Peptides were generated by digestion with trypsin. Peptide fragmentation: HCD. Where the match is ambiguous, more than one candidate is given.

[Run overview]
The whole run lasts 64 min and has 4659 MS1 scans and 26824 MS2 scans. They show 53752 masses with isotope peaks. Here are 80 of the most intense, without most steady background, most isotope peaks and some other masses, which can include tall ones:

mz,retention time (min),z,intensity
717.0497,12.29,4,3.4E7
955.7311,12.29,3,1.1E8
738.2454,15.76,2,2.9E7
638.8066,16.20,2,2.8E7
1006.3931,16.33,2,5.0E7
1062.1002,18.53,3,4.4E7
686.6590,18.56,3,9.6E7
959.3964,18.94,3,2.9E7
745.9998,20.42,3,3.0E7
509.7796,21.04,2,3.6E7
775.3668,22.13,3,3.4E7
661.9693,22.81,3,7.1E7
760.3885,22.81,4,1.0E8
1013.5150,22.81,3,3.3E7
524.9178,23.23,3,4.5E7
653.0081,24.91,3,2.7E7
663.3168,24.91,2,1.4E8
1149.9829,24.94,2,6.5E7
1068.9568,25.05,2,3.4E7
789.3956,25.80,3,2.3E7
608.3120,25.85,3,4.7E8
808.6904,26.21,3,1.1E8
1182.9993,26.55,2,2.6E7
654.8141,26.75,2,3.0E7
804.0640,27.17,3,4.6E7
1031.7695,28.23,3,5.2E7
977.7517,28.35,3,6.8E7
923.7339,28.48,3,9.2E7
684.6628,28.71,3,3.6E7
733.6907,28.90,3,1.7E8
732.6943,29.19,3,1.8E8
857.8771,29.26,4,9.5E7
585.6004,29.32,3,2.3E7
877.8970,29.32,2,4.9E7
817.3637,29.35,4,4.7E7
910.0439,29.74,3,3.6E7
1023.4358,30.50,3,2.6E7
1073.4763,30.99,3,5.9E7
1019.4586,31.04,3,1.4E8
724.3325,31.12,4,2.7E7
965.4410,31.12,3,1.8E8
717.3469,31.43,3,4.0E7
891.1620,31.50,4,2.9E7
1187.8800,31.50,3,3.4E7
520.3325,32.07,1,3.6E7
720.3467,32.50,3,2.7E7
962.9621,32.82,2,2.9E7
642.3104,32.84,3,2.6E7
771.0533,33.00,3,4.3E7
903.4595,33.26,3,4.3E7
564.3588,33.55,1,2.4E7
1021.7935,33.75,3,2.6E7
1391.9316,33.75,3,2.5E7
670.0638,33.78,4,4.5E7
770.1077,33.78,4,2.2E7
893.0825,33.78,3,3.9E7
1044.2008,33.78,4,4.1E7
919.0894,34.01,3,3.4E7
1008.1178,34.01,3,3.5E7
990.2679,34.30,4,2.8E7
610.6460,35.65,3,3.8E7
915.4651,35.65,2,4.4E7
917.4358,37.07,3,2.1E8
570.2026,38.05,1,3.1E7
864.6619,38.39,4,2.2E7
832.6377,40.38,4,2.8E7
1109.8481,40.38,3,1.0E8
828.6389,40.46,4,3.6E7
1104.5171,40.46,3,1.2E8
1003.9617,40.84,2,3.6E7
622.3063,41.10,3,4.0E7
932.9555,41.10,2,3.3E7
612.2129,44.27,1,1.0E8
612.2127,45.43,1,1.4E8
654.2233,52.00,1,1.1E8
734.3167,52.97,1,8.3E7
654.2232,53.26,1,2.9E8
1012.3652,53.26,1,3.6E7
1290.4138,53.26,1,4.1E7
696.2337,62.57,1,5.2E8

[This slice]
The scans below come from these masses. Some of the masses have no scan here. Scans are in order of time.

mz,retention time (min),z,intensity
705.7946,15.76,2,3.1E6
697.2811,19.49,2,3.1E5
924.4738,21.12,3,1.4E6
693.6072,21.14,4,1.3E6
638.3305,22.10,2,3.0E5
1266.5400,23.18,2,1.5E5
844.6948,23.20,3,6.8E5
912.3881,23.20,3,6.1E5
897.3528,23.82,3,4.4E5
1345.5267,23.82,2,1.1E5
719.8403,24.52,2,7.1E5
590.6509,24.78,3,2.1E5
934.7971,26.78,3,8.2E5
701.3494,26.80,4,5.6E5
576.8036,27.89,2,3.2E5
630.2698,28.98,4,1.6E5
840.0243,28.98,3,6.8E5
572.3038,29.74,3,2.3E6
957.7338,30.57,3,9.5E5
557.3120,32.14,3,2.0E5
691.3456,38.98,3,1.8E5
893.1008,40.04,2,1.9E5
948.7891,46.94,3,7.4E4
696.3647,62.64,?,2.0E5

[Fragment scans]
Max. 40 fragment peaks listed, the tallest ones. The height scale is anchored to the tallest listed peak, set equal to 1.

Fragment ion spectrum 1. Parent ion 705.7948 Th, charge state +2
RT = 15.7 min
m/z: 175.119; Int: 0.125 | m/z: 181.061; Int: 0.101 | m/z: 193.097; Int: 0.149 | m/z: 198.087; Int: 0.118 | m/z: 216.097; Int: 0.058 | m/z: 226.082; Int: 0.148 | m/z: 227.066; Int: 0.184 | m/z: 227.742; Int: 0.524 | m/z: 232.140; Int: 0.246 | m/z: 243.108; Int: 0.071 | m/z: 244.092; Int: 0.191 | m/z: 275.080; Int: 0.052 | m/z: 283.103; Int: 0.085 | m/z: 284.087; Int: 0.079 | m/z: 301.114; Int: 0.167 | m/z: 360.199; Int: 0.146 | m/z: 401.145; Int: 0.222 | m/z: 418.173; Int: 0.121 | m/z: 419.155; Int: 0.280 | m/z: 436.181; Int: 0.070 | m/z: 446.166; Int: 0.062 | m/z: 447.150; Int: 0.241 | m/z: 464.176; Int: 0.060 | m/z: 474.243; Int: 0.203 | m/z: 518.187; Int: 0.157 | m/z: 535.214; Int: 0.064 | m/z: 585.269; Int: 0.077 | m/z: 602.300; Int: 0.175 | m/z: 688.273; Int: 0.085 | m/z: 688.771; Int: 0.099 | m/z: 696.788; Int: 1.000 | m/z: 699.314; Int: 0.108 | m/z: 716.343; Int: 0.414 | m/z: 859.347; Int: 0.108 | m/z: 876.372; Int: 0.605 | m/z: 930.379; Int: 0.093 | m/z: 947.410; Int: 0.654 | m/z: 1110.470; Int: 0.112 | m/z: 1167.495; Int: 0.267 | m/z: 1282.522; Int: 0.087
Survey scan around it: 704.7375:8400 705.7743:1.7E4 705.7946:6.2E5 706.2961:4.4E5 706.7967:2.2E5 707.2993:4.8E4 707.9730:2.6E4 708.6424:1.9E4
Labelled peaks: [(175.12, "y(1)+ +R"), (232.14, "y(2)+ +G"), (360.20, "y(3)+ +Q"), (474.24, "y(4)+ +N"), (602.30, "y(5)+ +Q"), (716.34, "y(6)+ +N"), (876.37, "y(7)+ +C(cam)"), (947.41, "y(8)+ +A"), (1110.47, "y(9)+ +Y"), (1167.50, "y(10)+ +G"), (1282.52, "y(11)+ +D"), (244.09, "b(2)+ +QD"), (301.11, "b(3)+ +G"), (464.18, "b(4)+ +Y"), (535.21, "b(5)+ +A"), (585.27, "y(5)-NH3+"), (699.31, "y(6)-NH3+"), (859.35, "y(7)-NH3+"), (930.38, "y(8)-NH3+"), (226.08, "b(2)-H2O+"), (227.07, "b(2)-NH3+"), (283.10, "b(3)-H2O+"), (284.09, "b(3)-NH3+"), (446.17, "b(4)-H2O+"), (447.15, "b(4)-NH3+"), (518.19, "b(5)-NH3+"), (216.10, "a(2)+"), (436.18, "a(4)+"), (696.79, "p-H2O++"), (243.11, "NQ internal"), (275.08, "C(cam)N internal")]
Candidate peptides:
1) QDGYAC(cam)NQNQGR (99%)

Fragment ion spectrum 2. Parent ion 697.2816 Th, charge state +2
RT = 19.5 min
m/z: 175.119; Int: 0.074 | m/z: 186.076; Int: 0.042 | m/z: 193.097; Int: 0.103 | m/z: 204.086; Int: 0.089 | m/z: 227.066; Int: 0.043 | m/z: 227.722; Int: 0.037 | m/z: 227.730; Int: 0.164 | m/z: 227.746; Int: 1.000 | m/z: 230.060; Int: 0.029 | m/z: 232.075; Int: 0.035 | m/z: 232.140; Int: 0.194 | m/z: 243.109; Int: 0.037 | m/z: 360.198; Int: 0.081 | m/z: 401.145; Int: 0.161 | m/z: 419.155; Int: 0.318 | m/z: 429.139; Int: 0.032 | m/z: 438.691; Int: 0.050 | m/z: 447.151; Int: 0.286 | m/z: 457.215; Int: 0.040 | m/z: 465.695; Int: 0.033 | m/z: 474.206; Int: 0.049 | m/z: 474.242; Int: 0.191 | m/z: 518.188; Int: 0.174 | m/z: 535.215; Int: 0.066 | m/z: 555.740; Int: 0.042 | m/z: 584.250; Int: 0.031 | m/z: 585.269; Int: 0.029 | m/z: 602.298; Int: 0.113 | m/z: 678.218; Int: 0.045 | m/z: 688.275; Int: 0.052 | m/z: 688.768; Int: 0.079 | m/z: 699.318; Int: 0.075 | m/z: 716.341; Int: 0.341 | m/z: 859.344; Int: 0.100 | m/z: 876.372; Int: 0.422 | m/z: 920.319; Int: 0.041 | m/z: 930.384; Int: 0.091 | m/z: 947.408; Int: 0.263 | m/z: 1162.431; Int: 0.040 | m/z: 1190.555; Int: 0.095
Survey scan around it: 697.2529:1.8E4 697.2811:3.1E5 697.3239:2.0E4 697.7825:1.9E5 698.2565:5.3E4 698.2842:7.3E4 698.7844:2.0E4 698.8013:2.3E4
Relative to scan 1, the neutral mass is about 17.03 Da lighter. Shared peaks include scan 1's y(1)+, y(2)+, y(3)+, y(4)+, y(5)+, y(6)+, y(7)+ and y(8)+. Shifted by that mass: that scan's b(2)+ to 227.07, b(4)+ to 447.15, b(5)+ to 518.19.
Labelled peaks: [(175.12, "y(1)+ +R"), (232.14, "y(2)+ +G"), (360.20, "y(3)+ +Q"), (474.24, "y(4)+ +N"), (602.30, "y(5)+ +Q"), (716.34, "y(6)+ +N"), (876.37, "y(7)+ +C(cam)"), (438.69, "y(7)++"), (947.41, "y(8)+ +A"), (474.21, "y(8)++"), (555.74, "y(9)++ +Y"), (584.25, "y(10)++ +G"), (227.07, "b(2)+ +(pyro)-QD"), (447.15, "b(4)+ +GY"), (518.19, "b(5)+ +A"), (678.22, "b(6)+ +C(cam)"), (920.32, "b(8)+ +NQ"), (457.22, "y(4)-NH3+"), (585.27, "y(5)-NH3+"), (699.32, "y(6)-NH3+"), (859.34, "y(7)-NH3+"), (930.38, "y(8)-NH3+"), (465.70, "y(8)-NH3++"), (429.14, "b(4)-H2O+"), (419.16, "a(4)+"), (688.28, "p-H2O++"), (688.77, "p-NH3++"), (232.08, "AC(cam) internal"), (243.11, "NQ internal")]
Candidate peptides:
1) (pyro)-QDGYAC(cam)NQNQGR (99%)

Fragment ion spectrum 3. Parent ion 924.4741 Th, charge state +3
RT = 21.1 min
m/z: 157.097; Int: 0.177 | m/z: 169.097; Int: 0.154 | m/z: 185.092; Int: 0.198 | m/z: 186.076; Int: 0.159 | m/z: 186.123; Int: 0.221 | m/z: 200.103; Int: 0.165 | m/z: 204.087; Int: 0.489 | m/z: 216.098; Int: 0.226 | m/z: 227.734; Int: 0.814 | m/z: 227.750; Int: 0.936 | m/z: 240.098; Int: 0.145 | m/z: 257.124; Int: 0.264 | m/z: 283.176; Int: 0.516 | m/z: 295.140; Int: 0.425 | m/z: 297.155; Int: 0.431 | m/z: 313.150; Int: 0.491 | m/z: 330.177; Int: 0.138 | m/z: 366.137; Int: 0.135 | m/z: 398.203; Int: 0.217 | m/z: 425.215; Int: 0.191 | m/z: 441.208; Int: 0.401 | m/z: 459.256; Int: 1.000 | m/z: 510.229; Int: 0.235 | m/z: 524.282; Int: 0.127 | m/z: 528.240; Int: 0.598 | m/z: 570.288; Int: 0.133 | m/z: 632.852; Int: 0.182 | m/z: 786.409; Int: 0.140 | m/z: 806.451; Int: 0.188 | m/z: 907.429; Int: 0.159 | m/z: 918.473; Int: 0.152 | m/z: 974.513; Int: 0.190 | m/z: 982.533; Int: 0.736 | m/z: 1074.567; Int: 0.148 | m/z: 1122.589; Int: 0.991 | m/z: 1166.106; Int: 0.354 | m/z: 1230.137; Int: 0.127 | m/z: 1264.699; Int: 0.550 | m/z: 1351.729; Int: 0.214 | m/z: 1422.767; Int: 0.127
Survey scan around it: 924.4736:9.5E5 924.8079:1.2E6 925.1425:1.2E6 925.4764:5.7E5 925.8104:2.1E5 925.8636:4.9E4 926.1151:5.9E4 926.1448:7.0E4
Labelled peaks: [(459.26, "y(5)+"), (786.41, "y(8)+ +AQQ"), (982.53, "y(10)+ +PV"), (1264.70, "y(13)+ +PGK"), (632.85, "y(13)++"), (1351.73, "y(14)+ +S"), (1422.77, "y(15)+ +A"), (974.51, "y(20)++"), (1122.59, "y(23)++ +PAQ"), (1166.11, "y(24)++ +S"), (1230.14, "y(25)++ +Q"), (185.09, "b(2)+ +PS"), (313.15, "b(3)+ +Q"), (441.21, "b(4)+ +Q"), (528.24, "b(5)+ +S"), (570.29, "y(6)-NH3+"), (295.14, "b(3)-H2O+"), (510.23, "b(5)-H2O+"), (907.43, "b(9)-H2O+"), (157.10, "a(2)+"), (918.47, "p-H2O+++"), (169.10, "PA internal"), (186.12, "GK internal"), (200.10, "AQ internal"), (216.10, "SQ internal"), (257.12, "QQ internal"), (283.18, "PGK internal"), (297.16, "PAQ internal"), (398.20, "PAQT internal"), (425.22, "PAQQ internal"), (524.28, "PVAQQ internal")]
Candidate peptides:
1) PSQQSPAQTPAQQASPGKPVAQQPGSAK (90%)

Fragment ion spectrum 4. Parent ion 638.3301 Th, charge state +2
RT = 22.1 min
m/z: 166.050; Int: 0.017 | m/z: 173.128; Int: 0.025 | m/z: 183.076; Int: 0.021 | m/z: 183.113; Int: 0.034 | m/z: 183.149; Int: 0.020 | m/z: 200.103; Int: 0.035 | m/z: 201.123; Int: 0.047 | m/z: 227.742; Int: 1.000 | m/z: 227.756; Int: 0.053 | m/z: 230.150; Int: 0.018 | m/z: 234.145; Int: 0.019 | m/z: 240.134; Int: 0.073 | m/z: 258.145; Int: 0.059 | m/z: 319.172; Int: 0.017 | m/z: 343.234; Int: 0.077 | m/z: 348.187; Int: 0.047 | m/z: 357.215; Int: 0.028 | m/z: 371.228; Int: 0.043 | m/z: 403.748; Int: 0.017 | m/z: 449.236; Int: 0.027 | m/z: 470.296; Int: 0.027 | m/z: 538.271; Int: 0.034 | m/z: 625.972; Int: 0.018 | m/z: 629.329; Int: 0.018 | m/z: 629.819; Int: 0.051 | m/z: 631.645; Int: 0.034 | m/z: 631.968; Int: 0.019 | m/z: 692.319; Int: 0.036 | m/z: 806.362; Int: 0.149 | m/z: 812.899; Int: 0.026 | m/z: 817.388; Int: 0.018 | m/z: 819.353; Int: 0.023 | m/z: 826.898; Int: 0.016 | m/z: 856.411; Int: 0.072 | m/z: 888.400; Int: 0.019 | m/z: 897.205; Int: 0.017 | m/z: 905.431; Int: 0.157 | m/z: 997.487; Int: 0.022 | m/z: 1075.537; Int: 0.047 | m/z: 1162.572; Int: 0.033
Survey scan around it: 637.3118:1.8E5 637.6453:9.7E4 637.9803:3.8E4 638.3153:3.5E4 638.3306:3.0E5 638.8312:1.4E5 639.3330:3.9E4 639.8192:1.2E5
Labelled peaks: [(234.15, "y(2)+ +SK"), (348.19, "y(3)+ +N"), (449.24, "y(4)+ +T"), (692.32, "y(6)+ +DQ"), (806.36, "y(7)+ +N"), (905.43, "y(8)+ +V"), (1075.54, "y(10)+ +GI"), (538.27, "y(10)++"), (1162.57, "y(11)+ +S"), (201.12, "b(2)+ +LS"), (258.15, "b(3)+ +G"), (371.23, "b(4)+ +I"), (470.30, "b(5)+ +V"), (888.40, "y(8)-NH3+"), (183.11, "b(2)-H2O+"), (240.13, "b(3)-H2O+"), (173.13, "a(2)+"), (230.15, "a(3)+"), (343.23, "a(4)+"), (629.33, "p-H2O++"), (629.82, "p-NH3++"), (357.22, "SGIV internal")]
Candidate peptides:
1) LSGIVNDQTNSK (99%)

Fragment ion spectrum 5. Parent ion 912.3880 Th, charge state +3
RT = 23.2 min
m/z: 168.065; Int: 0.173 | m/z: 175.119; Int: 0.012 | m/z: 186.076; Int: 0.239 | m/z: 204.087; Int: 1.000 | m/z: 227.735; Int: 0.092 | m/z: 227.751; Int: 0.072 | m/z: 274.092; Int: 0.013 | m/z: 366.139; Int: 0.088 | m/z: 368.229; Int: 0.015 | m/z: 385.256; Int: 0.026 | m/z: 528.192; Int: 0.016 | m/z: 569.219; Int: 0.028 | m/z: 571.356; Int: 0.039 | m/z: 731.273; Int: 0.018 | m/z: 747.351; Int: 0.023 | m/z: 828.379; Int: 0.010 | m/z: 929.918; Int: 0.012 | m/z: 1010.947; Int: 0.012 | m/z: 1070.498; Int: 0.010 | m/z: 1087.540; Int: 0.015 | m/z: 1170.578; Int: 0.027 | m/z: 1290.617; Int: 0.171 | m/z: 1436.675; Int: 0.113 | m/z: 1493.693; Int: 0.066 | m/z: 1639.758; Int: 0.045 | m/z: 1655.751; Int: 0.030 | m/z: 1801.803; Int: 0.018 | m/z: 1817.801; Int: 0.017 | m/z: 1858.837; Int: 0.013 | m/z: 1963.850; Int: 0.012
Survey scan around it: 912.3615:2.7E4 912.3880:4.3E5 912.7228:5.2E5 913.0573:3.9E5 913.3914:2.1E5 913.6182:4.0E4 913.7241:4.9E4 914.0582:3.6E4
Labelled peaks: [(175.12, "y(1)+ +R"), (385.26, "y(3)+ +PL"), (571.36, "y(5)+ +SV"), (368.23, "y(3)-NH3+"), (168.07, "HexNAc-2H2O"), (186.08, "HexNAc-H2O"), (204.09, "HexNAc"), (366.14, "HexHexNAc"), (528.19, "Hex2HexNAc"), (747.35, "Y2++"), (828.38, "Y3++"), (1087.54, "Y0+"), (1290.62, "Y1+"), (1436.68, "Y1+Fuc+"), (1493.69, "Y2+"), (1639.76, "Y2+Fuc+"), (1655.75, "Y3+"), (1817.80, "Y4+")]
Candidate peptides:
1) DN(HexNAc5Hex3Fuc1)ATDSVPLR (90%)

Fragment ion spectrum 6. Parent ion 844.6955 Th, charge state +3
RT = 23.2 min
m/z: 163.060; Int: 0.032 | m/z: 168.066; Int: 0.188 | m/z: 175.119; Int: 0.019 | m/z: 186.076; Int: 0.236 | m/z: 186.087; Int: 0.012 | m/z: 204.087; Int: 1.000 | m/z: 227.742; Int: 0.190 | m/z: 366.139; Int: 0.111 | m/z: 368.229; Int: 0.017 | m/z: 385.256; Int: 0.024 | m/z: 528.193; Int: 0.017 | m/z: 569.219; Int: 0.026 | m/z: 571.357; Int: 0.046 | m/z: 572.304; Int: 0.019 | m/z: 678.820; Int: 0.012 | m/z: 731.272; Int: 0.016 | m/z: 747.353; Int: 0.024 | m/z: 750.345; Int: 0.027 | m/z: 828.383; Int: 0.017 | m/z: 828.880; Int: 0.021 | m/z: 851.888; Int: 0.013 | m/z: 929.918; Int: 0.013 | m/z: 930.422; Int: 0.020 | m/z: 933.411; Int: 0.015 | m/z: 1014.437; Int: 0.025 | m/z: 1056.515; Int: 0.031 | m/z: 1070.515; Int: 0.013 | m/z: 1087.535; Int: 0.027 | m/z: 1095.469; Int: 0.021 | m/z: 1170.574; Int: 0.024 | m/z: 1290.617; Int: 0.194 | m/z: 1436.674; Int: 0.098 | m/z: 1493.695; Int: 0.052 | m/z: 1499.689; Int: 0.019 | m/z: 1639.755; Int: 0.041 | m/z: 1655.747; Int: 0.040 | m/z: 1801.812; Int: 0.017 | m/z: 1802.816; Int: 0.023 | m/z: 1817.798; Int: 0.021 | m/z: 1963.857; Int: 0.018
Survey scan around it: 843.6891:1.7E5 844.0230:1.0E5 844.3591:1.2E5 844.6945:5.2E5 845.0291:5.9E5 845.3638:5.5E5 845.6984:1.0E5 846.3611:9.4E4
Labelled peaks: [(175.12, "y(1)+ +R"), (385.26, "y(3)+ +PL"), (571.36, "y(5)+ +SV"), (368.23, "y(3)-NH3+"), (168.07, "HexNAc-2H2O"), (186.08, "HexNAc-H2O"), (204.09, "HexNAc"), (366.14, "HexHexNAc"), (528.19, "Hex2HexNAc"), (747.35, "Y2++"), (828.38, "Y3++"), (1087.54, "Y0+"), (1290.62, "Y1+"), (1436.67, "Y1+Fuc+"), (1493.70, "Y2+"), (1639.76, "Y2+Fuc+"), (1655.75, "Y3+"), (1817.80, "Y4+"), (186.09, "NA internal"), (828.88, "Y3++ isotope")]
Candidate peptides:
1) DN(HexNAc4Hex3Fuc1)ATDSVPLR (90%)

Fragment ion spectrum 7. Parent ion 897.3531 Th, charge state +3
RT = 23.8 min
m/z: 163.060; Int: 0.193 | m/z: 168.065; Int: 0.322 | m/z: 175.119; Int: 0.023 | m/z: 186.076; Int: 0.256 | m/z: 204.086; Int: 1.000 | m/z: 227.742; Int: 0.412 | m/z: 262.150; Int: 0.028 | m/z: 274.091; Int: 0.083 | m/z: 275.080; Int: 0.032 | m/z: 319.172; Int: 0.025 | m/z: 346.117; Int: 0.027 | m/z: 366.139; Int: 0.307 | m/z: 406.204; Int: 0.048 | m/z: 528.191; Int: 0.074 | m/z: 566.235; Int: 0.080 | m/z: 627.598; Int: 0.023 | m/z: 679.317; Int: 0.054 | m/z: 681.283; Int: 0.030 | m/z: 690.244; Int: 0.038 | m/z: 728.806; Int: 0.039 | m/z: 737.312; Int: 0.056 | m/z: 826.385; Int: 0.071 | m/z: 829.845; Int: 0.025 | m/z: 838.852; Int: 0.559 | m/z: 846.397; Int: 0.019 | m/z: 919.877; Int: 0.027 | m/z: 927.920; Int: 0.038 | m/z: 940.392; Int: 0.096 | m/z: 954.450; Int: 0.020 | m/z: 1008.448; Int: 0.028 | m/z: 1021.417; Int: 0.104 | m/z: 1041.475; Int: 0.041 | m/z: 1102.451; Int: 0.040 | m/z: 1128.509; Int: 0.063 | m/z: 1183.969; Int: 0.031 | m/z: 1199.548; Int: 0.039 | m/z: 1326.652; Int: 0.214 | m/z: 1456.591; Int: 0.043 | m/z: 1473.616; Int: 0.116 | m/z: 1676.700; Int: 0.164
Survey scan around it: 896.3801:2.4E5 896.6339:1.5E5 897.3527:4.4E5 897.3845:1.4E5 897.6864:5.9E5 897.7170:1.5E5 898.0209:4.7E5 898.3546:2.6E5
Labelled peaks: [(175.12, "y(1)+ +R"), (319.17, "y(3)+ +SG"), (406.20, "y(4)+ +S"), (566.24, "y(5)+ +C(cam)"), (679.32, "y(6)+ +L"), (826.39, "y(7)+ +F"), (954.45, "y(8)+ +Q"), (1041.48, "y(9)+ +S"), (1128.51, "y(10)+ +S"), (1199.55, "y(11)+ +A"), (275.08, "b(2)+ +C(cam)N"), (346.12, "b(3)+ +A"), (168.07, "HexNAc-2H2O"), (186.08, "HexNAc-H2O"), (204.09, "HexNAc"), (366.14, "HexHexNAc"), (528.19, "Hex2HexNAc"), (681.28, "Y3+++"), (737.31, "Y0++"), (838.85, "Y1++"), (940.39, "Y2++"), (1021.42, "Y3++"), (1102.45, "Y4++"), (1473.62, "Y0+"), (1676.70, "Y1+")]
Candidate peptides:
1) C(cam)NASSQFLC(cam)SSGR plus an N-glycan near 1216 Da; its composition is open (90%)

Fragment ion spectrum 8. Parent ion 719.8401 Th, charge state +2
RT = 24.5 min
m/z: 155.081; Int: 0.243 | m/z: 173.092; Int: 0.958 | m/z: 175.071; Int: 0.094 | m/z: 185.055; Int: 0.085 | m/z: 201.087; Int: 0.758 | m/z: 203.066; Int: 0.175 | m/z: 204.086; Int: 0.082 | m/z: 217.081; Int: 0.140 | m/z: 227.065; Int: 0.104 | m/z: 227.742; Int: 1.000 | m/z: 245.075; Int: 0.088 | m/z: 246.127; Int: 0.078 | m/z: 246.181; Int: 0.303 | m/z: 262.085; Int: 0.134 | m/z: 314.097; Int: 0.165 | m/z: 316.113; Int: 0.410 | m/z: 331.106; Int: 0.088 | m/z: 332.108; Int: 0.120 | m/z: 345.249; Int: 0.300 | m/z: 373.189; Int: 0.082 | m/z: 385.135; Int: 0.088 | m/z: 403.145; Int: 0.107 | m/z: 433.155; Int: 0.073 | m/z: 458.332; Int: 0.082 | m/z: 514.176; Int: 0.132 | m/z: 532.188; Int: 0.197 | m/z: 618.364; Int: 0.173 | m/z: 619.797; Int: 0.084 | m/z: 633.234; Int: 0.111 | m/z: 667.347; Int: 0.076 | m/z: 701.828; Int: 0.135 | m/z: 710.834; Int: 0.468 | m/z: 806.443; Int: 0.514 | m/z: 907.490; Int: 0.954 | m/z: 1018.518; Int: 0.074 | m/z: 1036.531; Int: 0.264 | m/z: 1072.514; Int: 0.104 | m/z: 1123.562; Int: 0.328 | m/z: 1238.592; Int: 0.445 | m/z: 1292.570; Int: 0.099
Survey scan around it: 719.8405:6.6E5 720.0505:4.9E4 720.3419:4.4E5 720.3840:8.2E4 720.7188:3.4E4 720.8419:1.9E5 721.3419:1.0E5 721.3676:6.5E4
Labelled peaks: [(246.18, "y(2)+ +VK"), (345.25, "y(3)+ +V"), (458.33, "y(4)+ +I"), (618.36, "y(5)+ +C(cam)"), (806.44, "y(7)+ +ST"), (907.49, "y(8)+ +T"), (1036.53, "y(9)+ +E"), (1123.56, "y(10)+ +S"), (1238.59, "y(11)+ +D"), (619.80, "y(11)++"), (201.09, "b(2)+ +AE"), (316.11, "b(3)+ +D"), (403.15, "b(4)+ +S"), (532.19, "b(5)+ +E"), (633.23, "b(6)+ +T"), (1292.57, "b(12)+"), (1018.52, "y(9)-H2O+"), (385.14, "b(4)-H2O+"), (514.18, "b(5)-H2O+"), (173.09, "a(2)+"), (710.83, "p-H2O++"), (175.07, "DS-CO internal"), (185.06, "DS-H2O internal"), (203.07, "DS internal"), (217.08, "SE internal"), (227.07, "ED-H2O internal"), (245.08, "ED internal"), (262.09, "TC(cam) internal"), (314.10, "EDS-H2O internal"), (332.11, "EDS internal"), (373.19, "C(cam)IV internal"), (433.16, "DSET internal")]
Candidate peptides:
1) AEDSETSTC(cam)IVVK (99%)

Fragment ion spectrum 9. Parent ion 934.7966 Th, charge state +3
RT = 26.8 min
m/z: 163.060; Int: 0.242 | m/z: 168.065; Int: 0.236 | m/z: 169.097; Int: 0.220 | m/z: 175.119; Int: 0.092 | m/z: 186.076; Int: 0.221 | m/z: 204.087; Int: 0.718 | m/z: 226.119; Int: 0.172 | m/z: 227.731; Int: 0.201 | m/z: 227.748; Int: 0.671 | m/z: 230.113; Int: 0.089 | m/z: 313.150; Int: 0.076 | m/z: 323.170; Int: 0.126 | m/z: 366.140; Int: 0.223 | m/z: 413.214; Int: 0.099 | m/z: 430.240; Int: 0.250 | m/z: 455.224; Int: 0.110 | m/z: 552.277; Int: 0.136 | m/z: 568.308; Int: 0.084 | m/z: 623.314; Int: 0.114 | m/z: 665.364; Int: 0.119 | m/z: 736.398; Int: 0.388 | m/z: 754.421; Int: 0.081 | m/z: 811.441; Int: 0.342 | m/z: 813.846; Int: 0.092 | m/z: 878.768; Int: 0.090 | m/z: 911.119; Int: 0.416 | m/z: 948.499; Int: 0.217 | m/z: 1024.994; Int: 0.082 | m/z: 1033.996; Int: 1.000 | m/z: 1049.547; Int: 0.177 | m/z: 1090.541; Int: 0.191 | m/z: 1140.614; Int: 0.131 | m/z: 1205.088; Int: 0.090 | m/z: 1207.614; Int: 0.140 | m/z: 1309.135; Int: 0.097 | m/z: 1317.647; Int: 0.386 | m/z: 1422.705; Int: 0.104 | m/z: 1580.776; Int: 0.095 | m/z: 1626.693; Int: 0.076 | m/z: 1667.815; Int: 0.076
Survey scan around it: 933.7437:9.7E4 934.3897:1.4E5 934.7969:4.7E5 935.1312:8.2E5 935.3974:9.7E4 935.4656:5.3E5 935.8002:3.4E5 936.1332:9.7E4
Labelled peaks: [(175.12, "y(1)+ +R"), (430.24, "y(4)+ +PGT"), (754.42, "y(8)+"), (811.44, "y(9)+ +G"), (948.50, "y(10)+ +H"), (1049.55, "y(11)+ +T"), (1207.61, "y(13)+ +SA"), (1422.71, "y(16)+ +GSA"), (1580.78, "y(18)+ +GT"), (1667.82, "y(19)+ +S"), (1034.00, "y(24)++"), (1090.54, "y(25)++ +L"), (1205.09, "y(27)++ +TQ"), (1317.65, "y(29)++ +PQ"), (878.77, "y(29)+++"), (911.12, "y(30)+++ +P"), (169.10, "b(2)+ +AP"), (623.31, "b(6)+"), (736.40, "b(7)+ +L"), (413.21, "y(4)-NH3+"), (552.28, "y(12)-NH3++"), (1309.14, "y(29)-NH3++"), (226.12, "PQ internal"), (230.11, "QT internal"), (313.15, "PSGA internal"), (323.17, "PPQ internal"), (455.22, "PQTQ internal"), (568.31, "PQTQL internal"), (665.36, "PPQTQL internal")]
Candidate peptides:
1) APPQTQLPSGASSGTGSASATHGGGPLPGTR (90%)

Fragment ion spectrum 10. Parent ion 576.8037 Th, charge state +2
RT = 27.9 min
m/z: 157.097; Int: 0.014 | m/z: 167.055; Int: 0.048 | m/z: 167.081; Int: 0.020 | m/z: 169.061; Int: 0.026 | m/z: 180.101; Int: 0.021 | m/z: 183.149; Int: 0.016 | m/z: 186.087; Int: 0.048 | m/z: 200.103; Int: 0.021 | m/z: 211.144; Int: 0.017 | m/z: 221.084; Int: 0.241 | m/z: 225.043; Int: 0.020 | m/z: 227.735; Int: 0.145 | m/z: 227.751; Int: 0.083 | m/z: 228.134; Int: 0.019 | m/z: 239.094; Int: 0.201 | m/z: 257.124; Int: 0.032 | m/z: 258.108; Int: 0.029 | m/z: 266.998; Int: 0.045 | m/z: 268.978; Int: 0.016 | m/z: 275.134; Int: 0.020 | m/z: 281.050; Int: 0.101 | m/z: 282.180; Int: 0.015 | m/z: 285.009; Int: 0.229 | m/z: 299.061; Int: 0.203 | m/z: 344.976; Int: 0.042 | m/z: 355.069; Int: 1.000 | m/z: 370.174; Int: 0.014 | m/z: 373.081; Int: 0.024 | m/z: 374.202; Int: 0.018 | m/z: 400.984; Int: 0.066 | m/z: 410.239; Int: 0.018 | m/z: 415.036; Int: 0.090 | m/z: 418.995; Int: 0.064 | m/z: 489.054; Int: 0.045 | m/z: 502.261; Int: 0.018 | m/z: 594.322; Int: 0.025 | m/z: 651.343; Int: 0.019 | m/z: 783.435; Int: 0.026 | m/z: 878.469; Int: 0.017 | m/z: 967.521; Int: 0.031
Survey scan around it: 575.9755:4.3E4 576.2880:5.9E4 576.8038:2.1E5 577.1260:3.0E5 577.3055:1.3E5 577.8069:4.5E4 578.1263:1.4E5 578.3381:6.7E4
Labelled peaks: [(275.13, "y(2)+ +QQ"), (374.20, "y(3)+ +V"), (502.26, "y(4)+ +Q"), (783.44, "y(7)+ +PLA"), (967.52, "y(9)+ +PS"), (186.09, "b(2)+ +GQ"), (370.17, "b(4)+ +PS"), (651.34, "b(7)+ +PLA"), (878.47, "b(9)+ +QV"), (257.12, "y(2)-H2O+"), (258.11, "y(2)-NH3+"), (169.06, "b(2)-NH3+")]
Candidate peptides:
1) GQPSPLAQVQQ (90%)

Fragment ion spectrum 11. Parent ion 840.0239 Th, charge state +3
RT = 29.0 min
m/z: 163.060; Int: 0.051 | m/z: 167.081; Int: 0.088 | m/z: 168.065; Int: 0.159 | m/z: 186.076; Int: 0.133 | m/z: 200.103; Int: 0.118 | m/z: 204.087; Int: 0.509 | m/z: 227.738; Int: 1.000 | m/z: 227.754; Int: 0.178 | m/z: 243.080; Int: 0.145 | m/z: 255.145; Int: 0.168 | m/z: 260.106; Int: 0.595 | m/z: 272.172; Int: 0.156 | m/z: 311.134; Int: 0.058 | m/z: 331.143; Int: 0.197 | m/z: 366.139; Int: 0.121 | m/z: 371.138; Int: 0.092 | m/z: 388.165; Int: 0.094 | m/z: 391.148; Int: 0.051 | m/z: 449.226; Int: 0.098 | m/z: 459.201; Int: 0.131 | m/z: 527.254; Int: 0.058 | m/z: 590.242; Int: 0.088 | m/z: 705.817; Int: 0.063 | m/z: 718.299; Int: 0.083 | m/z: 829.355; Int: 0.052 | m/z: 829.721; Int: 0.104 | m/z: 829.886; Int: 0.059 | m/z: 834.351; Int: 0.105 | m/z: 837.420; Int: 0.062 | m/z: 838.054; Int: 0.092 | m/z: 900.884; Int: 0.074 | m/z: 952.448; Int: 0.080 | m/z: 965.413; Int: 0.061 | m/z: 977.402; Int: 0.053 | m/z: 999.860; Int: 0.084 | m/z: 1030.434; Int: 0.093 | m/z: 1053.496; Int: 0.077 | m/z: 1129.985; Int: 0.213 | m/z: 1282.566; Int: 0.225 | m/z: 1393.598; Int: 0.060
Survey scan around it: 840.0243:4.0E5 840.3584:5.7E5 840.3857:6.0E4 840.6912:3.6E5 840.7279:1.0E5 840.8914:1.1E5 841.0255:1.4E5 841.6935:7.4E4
Labelled peaks: [(255.15, "y(2)+ +HV"), (449.23, "y(4)+ +GH"), (837.42, "y(8)+"), (952.45, "y(9)+ +D"), (1053.50, "y(10)+ +T"), (527.25, "y(10)++"), (1282.57, "y(13)+ +GGD"), (705.82, "y(14)++ +Q"), (900.88, "y(17)++ +MQM"), (1030.43, "y(19)++ +MQ"), (1129.99, "y(21)++ +AQ"), (260.11, "b(2)+ +MQ"), (331.14, "b(3)+ +A"), (459.20, "b(4)+ +Q"), (590.24, "b(5)+ +M"), (718.30, "b(6)+ +Q"), (977.40, "b(8)+ +MQ"), (1393.60, "y(14)-NH3+"), (243.08, "b(2)-NH3+"), (834.35, "p-NH3+++"), (200.10, "QA internal"), (388.17, "QMQ internal"), (391.15, "MQM internal")]
Candidate peptides:
1) MQAQMQMQMQGGDTDSSTLGHHV (99%)

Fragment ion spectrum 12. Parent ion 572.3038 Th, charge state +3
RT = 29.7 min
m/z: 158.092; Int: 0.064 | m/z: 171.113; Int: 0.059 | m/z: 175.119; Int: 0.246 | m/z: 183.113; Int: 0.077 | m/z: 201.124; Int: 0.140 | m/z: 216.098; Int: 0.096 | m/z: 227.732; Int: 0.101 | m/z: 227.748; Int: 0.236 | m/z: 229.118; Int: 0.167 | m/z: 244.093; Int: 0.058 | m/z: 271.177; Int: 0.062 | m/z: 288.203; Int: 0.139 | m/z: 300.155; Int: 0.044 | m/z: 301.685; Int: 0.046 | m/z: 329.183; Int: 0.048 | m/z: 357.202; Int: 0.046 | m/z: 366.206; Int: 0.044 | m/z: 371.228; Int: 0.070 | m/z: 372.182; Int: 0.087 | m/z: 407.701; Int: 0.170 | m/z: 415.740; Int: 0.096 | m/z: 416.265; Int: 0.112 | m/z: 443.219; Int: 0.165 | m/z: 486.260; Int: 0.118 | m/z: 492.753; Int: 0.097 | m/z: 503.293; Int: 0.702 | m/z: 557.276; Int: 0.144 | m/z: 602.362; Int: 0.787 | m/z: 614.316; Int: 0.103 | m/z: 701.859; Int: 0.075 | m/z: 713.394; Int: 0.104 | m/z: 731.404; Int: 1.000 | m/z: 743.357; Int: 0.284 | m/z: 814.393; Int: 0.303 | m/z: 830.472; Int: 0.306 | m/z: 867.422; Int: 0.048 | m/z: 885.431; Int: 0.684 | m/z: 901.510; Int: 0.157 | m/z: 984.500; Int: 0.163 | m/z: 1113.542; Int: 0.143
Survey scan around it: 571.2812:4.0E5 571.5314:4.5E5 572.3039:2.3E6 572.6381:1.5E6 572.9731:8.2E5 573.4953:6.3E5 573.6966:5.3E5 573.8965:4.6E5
Labelled peaks: [(175.12, "y(1)+ +R"), (288.20, "y(2)+ +L"), (416.27, "y(3)+ +Q"), (503.29, "y(4)+ +S"), (602.36, "y(5)+ +V"), (301.69, "y(5)++"), (731.40, "y(6)+ +E"), (366.21, "y(6)++"), (830.47, "y(7)+ +V"), (415.74, "y(7)++"), (901.51, "y(8)+ +A"), (371.23, "b(3)+ +KEI"), (486.26, "b(4)+ +D"), (614.32, "b(5)+ +Q"), (743.36, "b(6)+ +E"), (372.18, "b(6)++"), (814.39, "b(7)+ +A"), (407.70, "b(7)++"), (885.43, "b(8)+ +A"), (443.22, "b(8)++"), (984.50, "b(9)+ +V"), (492.75, "b(9)++"), (1113.54, "b(10)+ +E"), (557.28, "b(10)++"), (158.09, "y(1)-NH3+"), (271.18, "y(2)-NH3+"), (713.39, "y(6)-H2O+"), (357.20, "y(6)-H2O++"), (867.42, "b(8)-H2O+"), (171.11, "AV internal"), (201.12, "ID-CO internal"), (216.10, "SQ internal"), (229.12, "ID internal"), (244.09, "DQ internal"), (300.16, "AVE internal"), (329.18, "SQL internal")]
Candidate peptides:
1) KEIDQEAAVEVSQLR (99%)

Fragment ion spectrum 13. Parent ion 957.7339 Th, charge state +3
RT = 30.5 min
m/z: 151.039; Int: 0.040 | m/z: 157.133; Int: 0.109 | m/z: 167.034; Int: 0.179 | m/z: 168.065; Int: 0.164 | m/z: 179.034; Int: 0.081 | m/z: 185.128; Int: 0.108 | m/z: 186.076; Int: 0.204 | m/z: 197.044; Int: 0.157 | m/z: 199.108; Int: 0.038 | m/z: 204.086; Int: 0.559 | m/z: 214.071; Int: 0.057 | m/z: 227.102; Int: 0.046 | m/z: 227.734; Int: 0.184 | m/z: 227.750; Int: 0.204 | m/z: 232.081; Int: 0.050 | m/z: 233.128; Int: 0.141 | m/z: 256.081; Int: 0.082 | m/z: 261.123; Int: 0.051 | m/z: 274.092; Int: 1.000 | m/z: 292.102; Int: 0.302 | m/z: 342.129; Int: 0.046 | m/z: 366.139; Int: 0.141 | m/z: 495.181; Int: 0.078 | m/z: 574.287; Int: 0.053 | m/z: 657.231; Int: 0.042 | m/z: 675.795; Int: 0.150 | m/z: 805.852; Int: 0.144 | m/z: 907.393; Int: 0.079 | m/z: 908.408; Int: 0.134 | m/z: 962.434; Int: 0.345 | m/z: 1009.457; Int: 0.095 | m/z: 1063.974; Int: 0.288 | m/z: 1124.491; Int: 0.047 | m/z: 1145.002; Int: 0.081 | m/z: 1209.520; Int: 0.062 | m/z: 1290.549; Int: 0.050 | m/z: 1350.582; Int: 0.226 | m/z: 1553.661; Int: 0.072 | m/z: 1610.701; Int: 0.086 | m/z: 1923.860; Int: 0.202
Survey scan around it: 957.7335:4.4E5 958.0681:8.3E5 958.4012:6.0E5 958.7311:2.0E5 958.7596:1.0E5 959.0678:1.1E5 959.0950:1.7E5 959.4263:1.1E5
Labelled peaks: nothing assigned
Candidate peptides: none found

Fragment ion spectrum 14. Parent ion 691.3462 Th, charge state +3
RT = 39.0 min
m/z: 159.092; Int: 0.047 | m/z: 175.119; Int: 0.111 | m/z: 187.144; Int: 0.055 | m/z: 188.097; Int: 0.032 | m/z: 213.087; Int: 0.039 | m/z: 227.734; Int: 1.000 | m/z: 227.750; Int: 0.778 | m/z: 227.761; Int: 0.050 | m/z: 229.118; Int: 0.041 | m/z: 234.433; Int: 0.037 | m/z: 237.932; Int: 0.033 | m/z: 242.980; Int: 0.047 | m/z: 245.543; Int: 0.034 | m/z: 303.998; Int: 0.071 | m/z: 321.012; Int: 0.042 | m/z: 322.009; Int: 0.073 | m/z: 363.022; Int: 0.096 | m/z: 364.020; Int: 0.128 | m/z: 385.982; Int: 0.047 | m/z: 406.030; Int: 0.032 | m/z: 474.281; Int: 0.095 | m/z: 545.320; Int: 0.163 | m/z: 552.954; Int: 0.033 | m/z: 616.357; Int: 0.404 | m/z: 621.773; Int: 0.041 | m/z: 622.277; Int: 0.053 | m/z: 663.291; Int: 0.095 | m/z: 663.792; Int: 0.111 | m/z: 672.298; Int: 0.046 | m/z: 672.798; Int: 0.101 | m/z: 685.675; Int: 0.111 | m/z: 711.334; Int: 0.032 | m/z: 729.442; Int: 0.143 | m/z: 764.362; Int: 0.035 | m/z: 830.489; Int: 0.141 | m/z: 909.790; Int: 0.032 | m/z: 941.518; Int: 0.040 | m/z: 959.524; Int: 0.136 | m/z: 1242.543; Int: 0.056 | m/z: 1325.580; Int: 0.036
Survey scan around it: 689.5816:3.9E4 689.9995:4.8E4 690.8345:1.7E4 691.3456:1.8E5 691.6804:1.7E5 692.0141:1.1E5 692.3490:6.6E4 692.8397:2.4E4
Labelled peaks: [(175.12, "y(1)+ +R"), (474.28, "y(3)+ +WL"), (545.32, "y(4)+ +A"), (616.36, "y(5)+ +A"), (729.44, "y(6)+ +I"), (830.49, "y(7)+ +T"), (959.52, "y(8)+ +E"), (1242.54, "b(11)+"), (621.77, "b(11)++"), (672.30, "b(12)++ +T"), (764.36, "b(14)++ +IA"), (941.52, "y(8)-H2O+"), (1325.58, "b(12)-H2O+"), (663.29, "b(12)-H2O++"), (685.68, "p-NH3+++"), (159.09, "imm W"), (622.28, "b(11)++ isotope"), (663.79, "b(12)-H2O++ isotope")]
Candidate peptides:
1) ESTIHTQGC(cam)VETIAAWLR (90%)

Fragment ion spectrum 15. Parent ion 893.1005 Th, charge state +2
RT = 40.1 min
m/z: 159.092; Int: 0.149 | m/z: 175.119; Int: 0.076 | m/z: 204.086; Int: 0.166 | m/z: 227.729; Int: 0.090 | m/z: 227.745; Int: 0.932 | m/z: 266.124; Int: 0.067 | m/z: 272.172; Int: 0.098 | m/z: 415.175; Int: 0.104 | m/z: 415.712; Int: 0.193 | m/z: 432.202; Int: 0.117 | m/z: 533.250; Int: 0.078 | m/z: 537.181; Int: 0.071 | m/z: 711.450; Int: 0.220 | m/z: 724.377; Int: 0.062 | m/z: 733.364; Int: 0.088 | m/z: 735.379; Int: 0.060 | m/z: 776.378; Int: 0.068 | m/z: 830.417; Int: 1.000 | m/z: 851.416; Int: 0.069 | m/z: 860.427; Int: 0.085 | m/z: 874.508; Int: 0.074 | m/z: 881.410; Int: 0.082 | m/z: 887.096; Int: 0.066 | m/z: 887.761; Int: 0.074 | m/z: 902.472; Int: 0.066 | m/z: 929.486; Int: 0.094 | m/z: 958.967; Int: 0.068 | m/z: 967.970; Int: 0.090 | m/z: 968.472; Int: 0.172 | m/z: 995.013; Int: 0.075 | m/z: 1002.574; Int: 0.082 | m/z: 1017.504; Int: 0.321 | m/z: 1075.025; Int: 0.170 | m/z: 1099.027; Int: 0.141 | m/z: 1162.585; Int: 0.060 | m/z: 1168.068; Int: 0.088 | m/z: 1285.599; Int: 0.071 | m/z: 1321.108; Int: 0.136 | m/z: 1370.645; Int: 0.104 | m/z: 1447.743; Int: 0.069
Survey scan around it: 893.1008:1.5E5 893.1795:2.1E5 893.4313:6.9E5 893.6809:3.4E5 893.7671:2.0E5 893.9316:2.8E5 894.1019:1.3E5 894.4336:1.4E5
Labelled peaks: nothing assigned
Candidate peptides: unidentified
Part of the spectrum fits: HQQLLDLAQDHFSSVSQVYEEDAVPSITPC(cam)R [z=4] - y(1)+ 175.12, b(2)+ 266.12, y(3)+ 432.20, y(4)+ 533.25, y(6)+ 733.36, b(6)+ 735.38, y(7)+ 830.42, y(8)+ 929.49, b(10)+ 1162.59

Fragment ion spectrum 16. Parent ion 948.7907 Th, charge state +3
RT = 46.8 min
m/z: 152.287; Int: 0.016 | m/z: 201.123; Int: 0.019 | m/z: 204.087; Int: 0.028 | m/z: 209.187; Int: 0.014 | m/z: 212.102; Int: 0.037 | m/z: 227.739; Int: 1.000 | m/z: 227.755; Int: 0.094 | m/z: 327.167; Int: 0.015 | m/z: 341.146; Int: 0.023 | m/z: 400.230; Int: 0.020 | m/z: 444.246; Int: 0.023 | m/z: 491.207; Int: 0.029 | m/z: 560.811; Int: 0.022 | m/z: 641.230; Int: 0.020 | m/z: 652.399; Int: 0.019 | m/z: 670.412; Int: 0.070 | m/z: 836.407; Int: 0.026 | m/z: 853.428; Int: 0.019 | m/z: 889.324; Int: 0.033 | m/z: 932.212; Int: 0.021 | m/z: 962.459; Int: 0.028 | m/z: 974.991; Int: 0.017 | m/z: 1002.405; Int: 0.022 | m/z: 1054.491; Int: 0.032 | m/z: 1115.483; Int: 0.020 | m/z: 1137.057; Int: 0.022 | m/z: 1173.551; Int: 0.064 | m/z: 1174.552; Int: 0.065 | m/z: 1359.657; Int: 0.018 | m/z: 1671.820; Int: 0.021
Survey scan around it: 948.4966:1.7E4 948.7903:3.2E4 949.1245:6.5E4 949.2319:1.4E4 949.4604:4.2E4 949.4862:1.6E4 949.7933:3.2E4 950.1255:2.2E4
Labelled peaks: [(491.21, "y(4)+"), (962.46, "y(8)+"), (1173.55, "y(10)+ +PN"), (444.25, "b(5)+"), (670.41, "b(7)+ +LI"), (1671.82, "b(16)+"), (327.17, "b(4)-H2O+"), (652.40, "b(7)-H2O+"), (1174.55, "y(10)+ isotope")]
Candidate peptides:
1) GTSVVLIC(cam)PQDGMEAIPNPFVQQQDT (60%)
2) anything else (40%)

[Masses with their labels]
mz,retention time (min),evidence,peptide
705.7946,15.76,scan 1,QDGYAC(cam)NQNQGR
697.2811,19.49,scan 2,(pyro)-QDGYAC(cam)NQNQGR
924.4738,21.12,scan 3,PSQQSPAQTPAQQASPGKPVAQQPGSAK
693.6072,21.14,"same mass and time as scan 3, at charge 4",PSQQSPAQTPAQQASPGKPVAQQPGSAK
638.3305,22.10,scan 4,LSGIVNDQTNSK
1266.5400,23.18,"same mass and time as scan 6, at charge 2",DN(HexNAc4Hex3Fuc1)ATDSVPLR
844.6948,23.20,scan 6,DN(HexNAc4Hex3Fuc1)ATDSVPLR
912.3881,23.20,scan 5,DN(HexNAc5Hex3Fuc1)ATDSVPLR
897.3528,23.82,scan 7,C(cam)NASSQFLC(cam)SSGR plus an N-glycan near 1216 Da; its composition is open
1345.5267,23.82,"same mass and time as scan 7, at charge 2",C(cam)NASSQFLC(cam)SSGR carrying about 1216 Da of N-glycan of unsettled composition
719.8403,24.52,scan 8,AEDSETSTC(cam)IVVK
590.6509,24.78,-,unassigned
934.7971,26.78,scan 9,APPQTQLPSGASSGTGSASATHGGGPLPGTR
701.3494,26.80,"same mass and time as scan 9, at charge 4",APPQTQLPSGASSGTGSASATHGGGPLPGTR
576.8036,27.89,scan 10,GQPSPLAQVQQ
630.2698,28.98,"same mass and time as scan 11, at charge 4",MQAQMQMQMQGGDTDSSTLGHHV
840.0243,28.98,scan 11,MQAQMQMQMQGGDTDSSTLGHHV
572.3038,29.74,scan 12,KEIDQEAAVEVSQLR
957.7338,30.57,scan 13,unassigned
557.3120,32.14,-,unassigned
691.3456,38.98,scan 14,ESTIHTQGC(cam)VETIAAWLR
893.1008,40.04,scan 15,unassigned
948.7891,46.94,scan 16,GTSVVLIC(cam)PQDGMEAIPNPFVQQQDT (uncertain)
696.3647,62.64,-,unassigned